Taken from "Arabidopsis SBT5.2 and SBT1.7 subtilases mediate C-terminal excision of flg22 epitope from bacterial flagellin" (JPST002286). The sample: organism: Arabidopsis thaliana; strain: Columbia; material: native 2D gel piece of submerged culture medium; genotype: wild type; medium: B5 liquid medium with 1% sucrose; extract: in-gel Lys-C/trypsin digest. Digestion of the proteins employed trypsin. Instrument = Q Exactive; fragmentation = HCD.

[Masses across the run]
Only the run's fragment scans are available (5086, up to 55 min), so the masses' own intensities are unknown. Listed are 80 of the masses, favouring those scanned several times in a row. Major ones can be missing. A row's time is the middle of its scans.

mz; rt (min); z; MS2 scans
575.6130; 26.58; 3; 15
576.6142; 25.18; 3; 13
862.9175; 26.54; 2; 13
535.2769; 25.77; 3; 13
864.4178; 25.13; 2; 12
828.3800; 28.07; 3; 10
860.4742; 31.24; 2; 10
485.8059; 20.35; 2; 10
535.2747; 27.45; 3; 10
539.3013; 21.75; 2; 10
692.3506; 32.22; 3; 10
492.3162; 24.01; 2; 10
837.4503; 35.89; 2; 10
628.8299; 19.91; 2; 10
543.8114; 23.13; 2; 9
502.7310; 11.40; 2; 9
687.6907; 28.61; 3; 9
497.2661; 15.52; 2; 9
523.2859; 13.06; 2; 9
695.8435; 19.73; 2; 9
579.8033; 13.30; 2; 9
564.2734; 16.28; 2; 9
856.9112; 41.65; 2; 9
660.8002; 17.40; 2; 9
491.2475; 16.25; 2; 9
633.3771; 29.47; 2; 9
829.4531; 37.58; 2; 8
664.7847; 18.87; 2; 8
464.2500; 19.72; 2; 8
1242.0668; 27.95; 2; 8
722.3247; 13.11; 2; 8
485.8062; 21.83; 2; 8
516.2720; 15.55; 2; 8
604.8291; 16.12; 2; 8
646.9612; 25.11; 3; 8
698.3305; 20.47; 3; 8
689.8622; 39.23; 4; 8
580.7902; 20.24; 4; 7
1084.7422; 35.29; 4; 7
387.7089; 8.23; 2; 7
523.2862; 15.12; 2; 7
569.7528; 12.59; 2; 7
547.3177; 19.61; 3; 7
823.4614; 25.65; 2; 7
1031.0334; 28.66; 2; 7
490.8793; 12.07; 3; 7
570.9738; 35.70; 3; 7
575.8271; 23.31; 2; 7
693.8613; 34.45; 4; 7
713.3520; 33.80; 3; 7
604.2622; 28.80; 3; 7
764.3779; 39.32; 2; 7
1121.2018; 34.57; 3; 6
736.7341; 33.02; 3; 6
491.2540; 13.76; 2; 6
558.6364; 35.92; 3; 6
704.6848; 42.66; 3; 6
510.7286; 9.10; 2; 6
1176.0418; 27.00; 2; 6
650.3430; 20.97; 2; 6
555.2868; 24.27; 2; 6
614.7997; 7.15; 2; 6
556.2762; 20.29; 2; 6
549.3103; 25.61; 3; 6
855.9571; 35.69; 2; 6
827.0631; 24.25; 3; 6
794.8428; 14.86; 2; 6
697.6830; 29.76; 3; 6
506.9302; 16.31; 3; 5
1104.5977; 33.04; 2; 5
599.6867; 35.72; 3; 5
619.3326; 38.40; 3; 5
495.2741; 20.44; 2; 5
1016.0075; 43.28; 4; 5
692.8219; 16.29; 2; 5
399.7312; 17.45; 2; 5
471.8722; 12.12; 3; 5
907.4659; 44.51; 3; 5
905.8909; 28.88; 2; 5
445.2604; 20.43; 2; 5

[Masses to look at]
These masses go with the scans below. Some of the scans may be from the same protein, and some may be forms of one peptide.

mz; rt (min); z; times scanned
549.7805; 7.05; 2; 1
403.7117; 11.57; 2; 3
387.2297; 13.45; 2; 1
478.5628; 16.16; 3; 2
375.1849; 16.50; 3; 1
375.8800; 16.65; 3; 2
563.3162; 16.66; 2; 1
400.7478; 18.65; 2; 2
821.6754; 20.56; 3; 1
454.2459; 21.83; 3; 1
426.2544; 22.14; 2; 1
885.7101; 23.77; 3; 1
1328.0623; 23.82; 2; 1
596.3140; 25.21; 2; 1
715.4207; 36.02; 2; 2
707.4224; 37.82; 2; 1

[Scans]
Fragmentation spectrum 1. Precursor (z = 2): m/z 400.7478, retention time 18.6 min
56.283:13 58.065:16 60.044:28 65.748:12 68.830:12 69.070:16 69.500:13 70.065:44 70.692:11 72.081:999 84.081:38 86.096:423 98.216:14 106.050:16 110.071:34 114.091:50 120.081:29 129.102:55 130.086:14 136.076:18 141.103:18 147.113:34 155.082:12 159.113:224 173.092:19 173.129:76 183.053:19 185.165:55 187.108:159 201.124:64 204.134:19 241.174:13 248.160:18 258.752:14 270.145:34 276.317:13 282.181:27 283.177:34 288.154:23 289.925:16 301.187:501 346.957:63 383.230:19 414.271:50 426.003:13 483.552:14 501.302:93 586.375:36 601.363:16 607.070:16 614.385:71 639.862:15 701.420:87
ID: VSLSLPGK - 99%
Fragment annotation: immonium V = 72.08 | y3+ = 301.19 | immonium L/I = 86.10 | a2+ = 159.11 | b2+ = 187.11 | y5+ = 501.30 | y7+ = 701.42 | internal SL-CO = 173.13 | y6+ = 614.39 | internal SL = 201.12 | y1-H2O+ = 129.10 | y4+ = 414.27 | immonium P = 70.07 | immonium K-NH3 = 84.08 | internal SLS-H2O = 270.15 | y1+ = 147.11 | y3-H2O+ = 283.18 | immonium S = 60.04 | b3-H2O+ = 282.18 | internal SLS = 288.15 | y2+ = 204.13 | y1-NH3+ = 130.09 | internal PG = 155.08

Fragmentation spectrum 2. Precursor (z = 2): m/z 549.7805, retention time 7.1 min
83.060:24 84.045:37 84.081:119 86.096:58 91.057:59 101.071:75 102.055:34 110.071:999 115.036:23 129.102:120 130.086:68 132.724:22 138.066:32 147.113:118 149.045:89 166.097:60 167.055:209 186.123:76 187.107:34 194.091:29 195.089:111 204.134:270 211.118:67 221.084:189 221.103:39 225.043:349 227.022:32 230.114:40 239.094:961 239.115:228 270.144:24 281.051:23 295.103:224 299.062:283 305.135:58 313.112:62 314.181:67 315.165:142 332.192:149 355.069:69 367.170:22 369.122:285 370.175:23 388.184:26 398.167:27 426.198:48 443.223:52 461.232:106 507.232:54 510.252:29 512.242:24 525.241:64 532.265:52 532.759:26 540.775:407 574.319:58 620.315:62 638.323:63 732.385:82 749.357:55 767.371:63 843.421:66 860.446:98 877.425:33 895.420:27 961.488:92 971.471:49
ID: HTQSAIEQGK - 99%
Fragment annotation: immonium H = 110.07 | precursor-H2O++ = 540.78 | y2+ = 204.13 | b2+ = 239.12 | y3+ = 332.19 | y3-NH3+ = 315.17 | y1-H2O+ = 129.10 | immonium K-NH3 = 84.08 | y1+ = 147.11 | y4+ = 461.23 | y8+ = 860.45 | y9+ = 961.49 | y7+ = 732.39 | y2-H2O+ = 186.12 | immonium Q = 101.07 | y1-NH3+ = 130.09 | y6-H2O++ = 314.18 | a2+ = 211.12 | y8-NH3+ = 843.42 | b5+ = 525.24 | b7+ = 767.37 | b6+ = 638.32 | b6-H2O+ = 620.32 | immonium L/I = 86.10 | y5+ = 574.32 | b7-H2O+ = 749.36 | b5-H2O+ = 507.23 | y4-H2O+ = 443.22 | internal TQ = 230.11 | b2-H2O+ = 221.10 | immonium E-H2O = 84.05 | y2-NH3+ = 187.11 | immonium E = 102.06 | b8-H2O+ = 877.43 | b8+ = 895.42 | internal TQSA = 388.18 | b3+ = 367.17

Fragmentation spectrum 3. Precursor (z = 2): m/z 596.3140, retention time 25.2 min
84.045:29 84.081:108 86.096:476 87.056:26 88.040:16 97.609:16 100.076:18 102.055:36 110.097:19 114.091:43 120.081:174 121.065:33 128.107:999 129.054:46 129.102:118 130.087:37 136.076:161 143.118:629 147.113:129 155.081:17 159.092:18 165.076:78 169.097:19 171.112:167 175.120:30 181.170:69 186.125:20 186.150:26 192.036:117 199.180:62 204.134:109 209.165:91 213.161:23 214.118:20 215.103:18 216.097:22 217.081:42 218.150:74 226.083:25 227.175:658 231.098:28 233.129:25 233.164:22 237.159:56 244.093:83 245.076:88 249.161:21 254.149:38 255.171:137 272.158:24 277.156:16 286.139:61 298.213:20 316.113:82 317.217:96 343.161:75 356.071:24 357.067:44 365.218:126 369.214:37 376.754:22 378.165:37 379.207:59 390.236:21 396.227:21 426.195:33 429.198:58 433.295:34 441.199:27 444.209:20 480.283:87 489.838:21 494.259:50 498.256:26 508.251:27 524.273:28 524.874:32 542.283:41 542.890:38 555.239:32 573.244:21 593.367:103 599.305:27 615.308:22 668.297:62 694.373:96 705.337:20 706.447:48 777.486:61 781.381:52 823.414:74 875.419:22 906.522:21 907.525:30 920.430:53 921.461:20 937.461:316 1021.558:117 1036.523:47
ID: none found

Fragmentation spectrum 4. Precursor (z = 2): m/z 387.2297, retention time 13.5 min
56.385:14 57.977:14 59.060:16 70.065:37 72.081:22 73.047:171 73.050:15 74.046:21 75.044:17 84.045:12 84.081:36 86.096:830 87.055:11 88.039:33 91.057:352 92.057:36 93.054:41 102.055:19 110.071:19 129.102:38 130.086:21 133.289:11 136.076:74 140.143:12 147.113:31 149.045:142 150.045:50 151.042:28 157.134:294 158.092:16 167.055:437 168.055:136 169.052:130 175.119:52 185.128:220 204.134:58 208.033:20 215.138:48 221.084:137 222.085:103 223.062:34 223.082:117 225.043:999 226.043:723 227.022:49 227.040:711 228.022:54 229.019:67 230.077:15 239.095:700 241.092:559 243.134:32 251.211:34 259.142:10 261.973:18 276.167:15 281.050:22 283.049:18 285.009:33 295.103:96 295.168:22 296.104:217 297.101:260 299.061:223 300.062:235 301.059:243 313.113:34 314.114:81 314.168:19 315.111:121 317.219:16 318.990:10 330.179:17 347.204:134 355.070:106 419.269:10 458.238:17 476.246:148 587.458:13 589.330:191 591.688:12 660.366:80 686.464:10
ID: LALEATR - 90%
Fragment annotation: immonium L/I = 86.10 | a2+ = 157.13 | b2+ = 185.13 | y5+ = 589.33 | y4+ = 476.25 | y3+ = 347.20 | y6+ = 660.37 | y1+ = 175.12 | y5++ = 295.17 | immonium E = 102.06 | y4-H2O+ = 458.24 | y3-NH3+ = 330.18 | y1-NH3+ = 158.09 | y2+ = 276.17 | immonium E-H2O = 84.05 | y2-NH3+ = 259.14

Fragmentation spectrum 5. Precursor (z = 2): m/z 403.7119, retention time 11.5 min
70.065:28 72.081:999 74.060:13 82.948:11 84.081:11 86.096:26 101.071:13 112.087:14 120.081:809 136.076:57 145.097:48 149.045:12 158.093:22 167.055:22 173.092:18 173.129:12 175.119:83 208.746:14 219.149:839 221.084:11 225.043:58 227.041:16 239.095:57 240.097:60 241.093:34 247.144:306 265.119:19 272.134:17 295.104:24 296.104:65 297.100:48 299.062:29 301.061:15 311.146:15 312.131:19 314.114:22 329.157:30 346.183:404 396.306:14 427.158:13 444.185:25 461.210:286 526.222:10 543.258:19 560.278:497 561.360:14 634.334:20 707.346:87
ID: VFVDGNR - 99%
Fragment annotation: immonium V = 72.08 | a2+ = 219.15 | immonium F = 120.08 | y5+ = 560.28 | y3+ = 346.18 | b2+ = 247.14 | y4+ = 461.21 | y6+ = 707.35 | y1+ = 175.12 | y3-NH3+ = 329.16 | y4-NH3+ = 444.19 | y1-NH3+ = 158.09 | y2-NH3+ = 272.13 | immonium R-NH3 = 112.09

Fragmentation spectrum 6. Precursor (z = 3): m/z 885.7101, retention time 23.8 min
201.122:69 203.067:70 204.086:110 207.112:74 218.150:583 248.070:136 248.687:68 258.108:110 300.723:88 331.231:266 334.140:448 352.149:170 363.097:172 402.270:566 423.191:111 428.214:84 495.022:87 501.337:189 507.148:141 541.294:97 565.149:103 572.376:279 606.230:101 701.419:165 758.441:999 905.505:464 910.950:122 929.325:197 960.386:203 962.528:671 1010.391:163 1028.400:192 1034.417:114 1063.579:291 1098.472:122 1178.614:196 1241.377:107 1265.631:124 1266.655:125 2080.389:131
ID: TSYASGC[+57.0215]SDVSC[+57.0215]DSDTGFGEAVAIAK - 99%
Fragment annotation: y8+ = 758.44 | y10+ = 962.53 | y2+ = 218.15 | y4+ = 402.27 | y9+ = 905.51 | b3-H2O+ = 334.14 | y11+ = 1063.58 | y6+ = 572.38 | y3+ = 331.23 | b9+ = 929.33 | y12+ = 1178.61 | b10+ = 1028.40 | y5+ = 501.34 | internal C[+57.0215]SD = 363.10 | b3+ = 352.15 | y7+ = 701.42 | b10-H2O+ = 1010.39 | internal C[+57.0215]S = 248.07 | y13+ = 1265.63 | b4+ = 423.19 | internal GEA = 258.11 | internal SD = 203.07 | y2-NH3+ = 201.12

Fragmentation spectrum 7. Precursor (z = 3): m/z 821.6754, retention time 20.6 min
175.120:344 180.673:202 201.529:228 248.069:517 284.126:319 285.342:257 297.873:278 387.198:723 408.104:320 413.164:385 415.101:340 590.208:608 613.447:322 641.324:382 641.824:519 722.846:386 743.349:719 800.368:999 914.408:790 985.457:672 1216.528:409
ID: SC[+57.0215]C[+57.0215]TVNPGEELC[+57.0215]AANGPVC[+57.0215]PDR - 90%
Fragment annotation: y7+ = 800.37 | y8+ = 914.41 | y3+ = 387.20 | y6+ = 743.35 | y9+ = 985.46 | b5-H2O+ = 590.21 | b2+ = 248.07 | y11+ = 1216.53 | internal PGEE = 413.16 | y1+ = 175.12 | b3+ = 408.10 | internal PGE = 284.13

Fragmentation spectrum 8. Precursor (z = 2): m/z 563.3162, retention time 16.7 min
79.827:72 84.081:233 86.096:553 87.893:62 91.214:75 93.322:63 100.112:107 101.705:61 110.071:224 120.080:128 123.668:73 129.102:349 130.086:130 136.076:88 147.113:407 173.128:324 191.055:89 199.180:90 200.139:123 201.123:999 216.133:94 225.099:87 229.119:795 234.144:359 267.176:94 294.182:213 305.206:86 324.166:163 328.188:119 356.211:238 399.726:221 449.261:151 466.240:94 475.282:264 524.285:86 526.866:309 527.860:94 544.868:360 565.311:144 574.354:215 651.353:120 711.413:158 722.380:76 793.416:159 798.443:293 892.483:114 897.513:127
ID: DLVSHVAAVSK - 99%
Fragment annotation: a2+ = 201.12 | b2+ = 229.12 | immonium L/I = 86.10 | y1+ = 147.11 | y2+ = 234.14 | y1-H2O+ = 129.10 | y8+ = 798.44 | y5+ = 475.28 | y7++ = 356.21 | immonium K-NH3 = 84.08 | immonium H = 110.07 | y8++ = 399.73 | y6+ = 574.35 | internal VSH = 324.17 | b8+ = 793.42 | y7+ = 711.41 | y9++ = 449.26 | y1-NH3+ = 130.09 | y9+ = 897.51 | b6+ = 651.35 | b3+ = 328.19 | b9+ = 892.48 | y2-H2O+ = 216.13 | internal SH = 225.10 | b7+ = 722.38

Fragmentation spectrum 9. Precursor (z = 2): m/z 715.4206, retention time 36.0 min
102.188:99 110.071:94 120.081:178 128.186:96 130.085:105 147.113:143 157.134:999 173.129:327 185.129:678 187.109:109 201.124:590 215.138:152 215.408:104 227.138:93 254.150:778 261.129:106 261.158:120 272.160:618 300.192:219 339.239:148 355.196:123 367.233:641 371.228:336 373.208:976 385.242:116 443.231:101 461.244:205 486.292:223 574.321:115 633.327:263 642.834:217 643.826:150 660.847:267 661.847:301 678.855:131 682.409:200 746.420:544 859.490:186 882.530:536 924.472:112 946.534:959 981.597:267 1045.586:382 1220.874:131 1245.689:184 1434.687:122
ID: AISLVSLLM[+15.9949]LPEK - 99%
Fragment annotation: a2+ = 157.13 | y3+ = 373.21 | y8+ = 946.53 | b3-H2O+ = 254.15 | b2+ = 185.13 | b4-H2O+ = 367.23 | b3+ = 272.16 | internal IS = 201.12 | y6+ = 746.42 | y8-CH4SO+ = 882.53 | y9+ = 1045.59 | internal IS-CO = 173.13 | y9-CH4SO+ = 981.60 | y5+ = 633.33 | y4+ = 486.29 | internal SLV = 300.19 | internal SLLM[+15.9949] = 461.24 | y6-CH4SO+ = 682.41 | y7+ = 859.49 | y11+ = 1245.69 | y1+ = 147.11 | y3-H2O+ = 355.20 | b4+ = 385.24 | internal VS = 187.11 | internal LM[+15.9949] = 261.13 | y1-NH3+ = 130.09

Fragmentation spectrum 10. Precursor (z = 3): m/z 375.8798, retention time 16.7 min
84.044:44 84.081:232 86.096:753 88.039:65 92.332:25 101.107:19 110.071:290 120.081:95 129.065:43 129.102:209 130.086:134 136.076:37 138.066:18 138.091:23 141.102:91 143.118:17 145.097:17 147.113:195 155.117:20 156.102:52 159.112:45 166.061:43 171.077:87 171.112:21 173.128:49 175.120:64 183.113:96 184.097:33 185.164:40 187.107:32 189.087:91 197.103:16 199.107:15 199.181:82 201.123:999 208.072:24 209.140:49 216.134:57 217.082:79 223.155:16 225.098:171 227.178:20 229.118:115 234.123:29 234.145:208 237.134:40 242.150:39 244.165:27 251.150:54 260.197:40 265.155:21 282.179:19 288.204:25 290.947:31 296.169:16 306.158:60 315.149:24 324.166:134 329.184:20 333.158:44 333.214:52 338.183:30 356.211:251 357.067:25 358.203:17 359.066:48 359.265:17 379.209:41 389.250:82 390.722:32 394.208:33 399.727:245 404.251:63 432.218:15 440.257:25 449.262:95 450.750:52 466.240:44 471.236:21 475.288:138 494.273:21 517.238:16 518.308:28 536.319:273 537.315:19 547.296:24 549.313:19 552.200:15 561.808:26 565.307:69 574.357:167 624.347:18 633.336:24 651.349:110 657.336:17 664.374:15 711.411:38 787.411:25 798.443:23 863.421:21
Same neutral mass as scan 8, at another charge and at about the same time. Shared peaks include scan 8's y2+, y5+, y6+, y7+, y7++, y8+, y8++ and y9++.
ID: DLVSHVAAVSK - 99%
Fragment annotation: a2+ = 201.12 | immonium L/I = 86.10 | immonium H = 110.07 | y7++ = 356.21 | y8++ = 399.73 | immonium K-NH3 = 84.08 | y1-H2O+ = 129.10 | y2+ = 234.15 | y1+ = 147.11 | internal SH = 225.10 | y6+ = 574.36 | y5+ = 475.29 | y1-NH3+ = 130.09 | internal VSH = 324.17 | b2+ = 229.12 | b6+ = 651.35 | y9++ = 449.26 | a1+ = 88.04 | y4+ = 404.25 | internal VSH-H2O = 306.16 | y2-H2O+ = 216.13 | y3+ = 333.21 | internal HV-CO = 209.14 | internal VS-CO = 159.11 | internal HVAA = 379.21 | internal HV = 237.13 | internal VAA = 242.15 | y7+ = 711.41 | y8-H2O++ = 390.72 | internal VS = 187.11 | y9-H2O++ = 440.26 | b6-H2O+ = 633.34 | y8+ = 798.44 | internal VA = 171.11 | internal AAVS = 329.18 | immonium K = 101.11 | internal VA-CO = 143.12 | internal SH-CO = 197.10

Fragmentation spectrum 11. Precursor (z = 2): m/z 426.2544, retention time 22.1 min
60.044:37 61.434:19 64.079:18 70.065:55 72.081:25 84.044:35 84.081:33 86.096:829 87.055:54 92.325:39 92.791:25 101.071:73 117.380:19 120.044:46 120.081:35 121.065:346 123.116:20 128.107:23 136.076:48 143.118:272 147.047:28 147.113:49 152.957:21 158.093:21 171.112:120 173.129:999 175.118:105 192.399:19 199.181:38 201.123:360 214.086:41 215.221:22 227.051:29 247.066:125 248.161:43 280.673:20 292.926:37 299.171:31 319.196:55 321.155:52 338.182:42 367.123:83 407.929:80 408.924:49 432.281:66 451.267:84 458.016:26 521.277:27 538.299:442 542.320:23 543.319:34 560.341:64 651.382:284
ID: SLISLYR - 85%
Fragment annotation: a2+ = 173.13 | immonium L/I = 86.10 | y4+ = 538.30 | b2+ = 201.12 | y5+ = 651.38 | y1+ = 175.12 | y3+ = 451.27 | y2-NH3+ = 321.16 | immonium Y = 136.08 | y2+ = 338.18 | a1+ = 60.04 | y4-NH3+ = 521.28 | y1-NH3+ = 158.09

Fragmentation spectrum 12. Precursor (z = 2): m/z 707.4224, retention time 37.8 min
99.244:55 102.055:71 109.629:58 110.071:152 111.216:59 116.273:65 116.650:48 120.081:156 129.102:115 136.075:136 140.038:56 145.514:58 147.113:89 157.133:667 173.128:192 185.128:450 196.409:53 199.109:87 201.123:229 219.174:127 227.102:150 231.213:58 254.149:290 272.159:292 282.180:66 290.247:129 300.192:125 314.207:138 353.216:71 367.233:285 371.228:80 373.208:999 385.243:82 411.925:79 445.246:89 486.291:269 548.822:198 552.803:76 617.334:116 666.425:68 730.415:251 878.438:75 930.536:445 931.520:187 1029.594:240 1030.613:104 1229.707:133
Relative to scan 9, this peptide measures about 16.00 Da lighter. The peaks in common include that scan's b2+, b3+, b4+, y1+, y3+ and y4+. Moved by the same mass: that scan's y5+ to 617.33, y6+ to 730.42, y8+ to 930.54, y9+ to 1029.59, y11+ to 1229.71.
ID: AISLVSLLMLPEK - 99%
Fragment annotation: y3+ = 373.21 | a2+ = 157.13 | b2+ = 185.13 | y8+ = 930.54 | b3+ = 272.16 | b3-H2O+ = 254.15 | b4-H2O+ = 367.23 | y4+ = 486.29 | y6+ = 730.42 | y9+ = 1029.59 | internal IS = 201.12 | internal IS-CO = 173.13 | internal PE = 227.10 | internal ISL = 314.21 | y11+ = 1229.71 | internal SLV = 300.19 | y5+ = 617.33 | y1-H2O+ = 129.10 | y1+ = 147.11 | internal SLLM = 445.25 | internal PE-CO = 199.11 | b4+ = 385.24 | immonium E = 102.06 | b7-H2O+ = 666.43 | internal SLV-H2O = 282.18

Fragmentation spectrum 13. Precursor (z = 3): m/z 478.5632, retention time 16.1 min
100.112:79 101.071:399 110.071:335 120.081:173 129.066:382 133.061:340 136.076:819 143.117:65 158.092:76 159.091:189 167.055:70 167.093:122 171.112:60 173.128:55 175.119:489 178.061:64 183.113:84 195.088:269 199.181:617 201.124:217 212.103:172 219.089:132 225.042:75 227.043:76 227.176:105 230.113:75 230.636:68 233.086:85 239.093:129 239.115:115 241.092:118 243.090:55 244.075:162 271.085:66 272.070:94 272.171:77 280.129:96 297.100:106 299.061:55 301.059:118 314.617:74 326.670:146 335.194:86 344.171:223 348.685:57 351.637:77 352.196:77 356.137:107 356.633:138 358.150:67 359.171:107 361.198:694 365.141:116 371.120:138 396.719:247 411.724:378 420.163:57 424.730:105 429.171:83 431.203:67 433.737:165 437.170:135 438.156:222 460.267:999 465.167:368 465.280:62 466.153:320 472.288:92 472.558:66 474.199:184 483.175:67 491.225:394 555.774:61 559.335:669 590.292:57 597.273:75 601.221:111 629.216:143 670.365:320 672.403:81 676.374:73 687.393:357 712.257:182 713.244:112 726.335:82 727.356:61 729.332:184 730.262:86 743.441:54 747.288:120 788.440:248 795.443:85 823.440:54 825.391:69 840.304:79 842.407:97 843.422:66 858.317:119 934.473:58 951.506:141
ID: QC[+57.0215]GHYTQVVWR - 99%
Fragment annotation: y3+ = 460.27 | immonium Y = 136.08 | y2+ = 361.20 | y4+ = 559.34 | y1+ = 175.12 | a1+ = 101.07 | b4-H2O+ = 465.17 | y5+ = 687.39 | immonium H = 110.07 | b4-NH3+ = 466.15 | y5-NH3+ = 670.37 | internal GH = 195.09 | y6+ = 788.44 | y2-NH3+ = 344.17 | immonium W = 159.09 | internal TQ-H2O = 212.10 | b5-NH3+ = 629.22 | y7+ = 951.51 | internal GH-CO = 167.09 | b6+ = 747.29 | b7-NH3+ = 858.32 | b6-H2O++ = 365.14 | b2-NH3+ = 272.07 | b6-NH3+ = 730.26 | b4-H2O++ = 233.09 | b7-H2O++ = 429.17 | y1-NH3+ = 158.09 | internal TQ = 230.11 | b5-H2O++ = 314.62 | y3++ = 230.64 | internal GHY = 358.15 | b4+ = 483.18 | precursor-H2O+++ = 472.56 | b2-H2O+ = 271.09 | y7-NH3+ = 934.47

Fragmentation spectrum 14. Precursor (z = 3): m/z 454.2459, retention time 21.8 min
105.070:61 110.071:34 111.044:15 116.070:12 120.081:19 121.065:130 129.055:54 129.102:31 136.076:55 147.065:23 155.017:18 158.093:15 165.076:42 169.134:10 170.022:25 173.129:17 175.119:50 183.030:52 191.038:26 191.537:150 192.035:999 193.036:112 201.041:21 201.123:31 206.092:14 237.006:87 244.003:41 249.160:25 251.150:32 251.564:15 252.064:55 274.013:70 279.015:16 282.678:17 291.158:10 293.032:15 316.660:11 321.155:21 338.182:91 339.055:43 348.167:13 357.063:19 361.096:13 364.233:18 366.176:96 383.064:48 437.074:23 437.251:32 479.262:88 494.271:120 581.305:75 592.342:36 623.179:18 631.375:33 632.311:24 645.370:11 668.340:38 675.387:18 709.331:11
ID: DIHLLTSSGVYR - 99%
Fragment annotation: y4+ = 494.27 | b3+ = 366.18 | y2+ = 338.18 | b4+ = 479.26 | y5+ = 581.31 | immonium Y = 136.08 | y1+ = 175.12 | y6+ = 668.34 | b5+ = 592.34 | immonium H = 110.07 | y3+ = 437.25 | a2+ = 201.12 | y2-NH3+ = 321.16 | b6-H2O+ = 675.39 | internal IHL = 364.23 | y1-NH3+ = 158.09 | b3-H2O+ = 348.17 | y5++ = 291.16

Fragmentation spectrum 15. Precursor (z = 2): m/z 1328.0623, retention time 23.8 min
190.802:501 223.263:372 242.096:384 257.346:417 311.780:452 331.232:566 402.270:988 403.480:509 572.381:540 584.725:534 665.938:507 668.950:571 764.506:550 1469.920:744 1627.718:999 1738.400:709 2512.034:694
Same neutral mass as scan 6, in a different charge state and at about the same time. The peaks in common include scan 6's y3+, y4+ and y6+.
ID: TSYASGC[+57.0215]SDVSC[+57.0215]DSDTGFGEAVAIAK - 60%
Fragment annotation: y16+ = 1627.72 | y4+ = 402.27 | y3+ = 331.23 | y6+ = 572.38

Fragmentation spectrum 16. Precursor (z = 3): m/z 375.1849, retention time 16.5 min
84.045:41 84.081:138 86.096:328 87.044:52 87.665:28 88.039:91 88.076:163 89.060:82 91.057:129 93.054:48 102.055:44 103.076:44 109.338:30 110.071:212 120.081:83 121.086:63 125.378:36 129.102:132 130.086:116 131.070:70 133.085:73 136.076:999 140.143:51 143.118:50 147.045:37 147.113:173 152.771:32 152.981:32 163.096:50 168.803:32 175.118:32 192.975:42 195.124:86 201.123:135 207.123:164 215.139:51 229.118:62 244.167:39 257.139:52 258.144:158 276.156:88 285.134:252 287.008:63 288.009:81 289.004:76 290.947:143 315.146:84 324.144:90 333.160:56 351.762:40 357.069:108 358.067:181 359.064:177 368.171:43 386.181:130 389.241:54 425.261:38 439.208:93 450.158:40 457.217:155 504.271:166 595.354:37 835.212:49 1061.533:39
ID: HFTAYDLEK - 99%
Fragment annotation: immonium Y = 136.08 | immonium L/I = 86.10 | b2+ = 285.13 | immonium H = 110.07 | y1+ = 147.11 | y4+ = 504.27 | y2-H2O+ = 258.14 | b4+ = 457.22 | immonium K-NH3 = 84.08 | y1-H2O+ = 129.10 | b3+ = 386.18 | y1-NH3+ = 130.09 | b4-H2O+ = 439.21 | immonium D = 88.04 | y2+ = 276.16 | y3++ = 195.12 | immonium F = 120.08 | b4++ = 229.12 | y3+ = 389.24 | a2+ = 257.14 | immonium E = 102.06 | b3-H2O+ = 368.17 | immonium E-H2O = 84.05

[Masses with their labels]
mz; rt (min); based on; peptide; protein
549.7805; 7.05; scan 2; HTQSAIEQGK; BXL6
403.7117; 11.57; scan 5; VFVDGNR; Protease inhibitor (Q9ZV18)
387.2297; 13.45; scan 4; LALEATR; BXL6 (or a close relative)
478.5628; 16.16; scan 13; QC[+57.0215]GHYTQVVWR; ATCAPE3
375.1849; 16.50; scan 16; HFTAYDLEK; BXL6
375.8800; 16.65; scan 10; DLVSHVAAVSK; BXL6
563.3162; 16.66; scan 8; DLVSHVAAVSK; BXL6
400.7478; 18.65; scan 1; VSLSLPGK; BXL6
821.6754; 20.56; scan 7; SC[+57.0215]C[+57.0215]TVNPGEELC[+57.0215]AANGPVC[+57.0215]PDR; At4g30140
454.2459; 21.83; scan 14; DIHLLTSSGVYR; HIPL2
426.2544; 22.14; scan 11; SLISLYR; At4g30140
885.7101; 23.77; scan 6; TSYASGC[+57.0215]SDVSC[+57.0215]DSDTGFGEAVAIAK; BXL6
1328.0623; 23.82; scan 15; TSYASGC[+57.0215]SDVSC[+57.0215]DSDTGFGEAVAIAK (uncertain); BXL6, if the peptide is right
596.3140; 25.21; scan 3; unknown; -
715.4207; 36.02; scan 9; AISLVSLLM[+15.9949]LPEK; BXL6
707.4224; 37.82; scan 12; AISLVSLLMLPEK; BXL6

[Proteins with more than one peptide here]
- Scans 1, 2, 4, 6, 8, 9, 10, 12 and 16: 7 peptides of Probable beta-D-xylosidase 6 (BXL6, Q9LXA8, Arabidopsis thaliana). These scans cover residues 53-65, 228-236, 349-358, 406-412, 473-498, 521-528 and 531-541 of its 792 residues. 1 of the peptides could also come from a close relative. Scan 15 may belong here too.
- Scans 7 and 11: 2 peptides of GDSL esterase/lipase At4g30140 (At4g30140, Q9SZW7, Arabidopsis thaliana). These scans cover residues 190-196 and 288-309 of its 348 residues.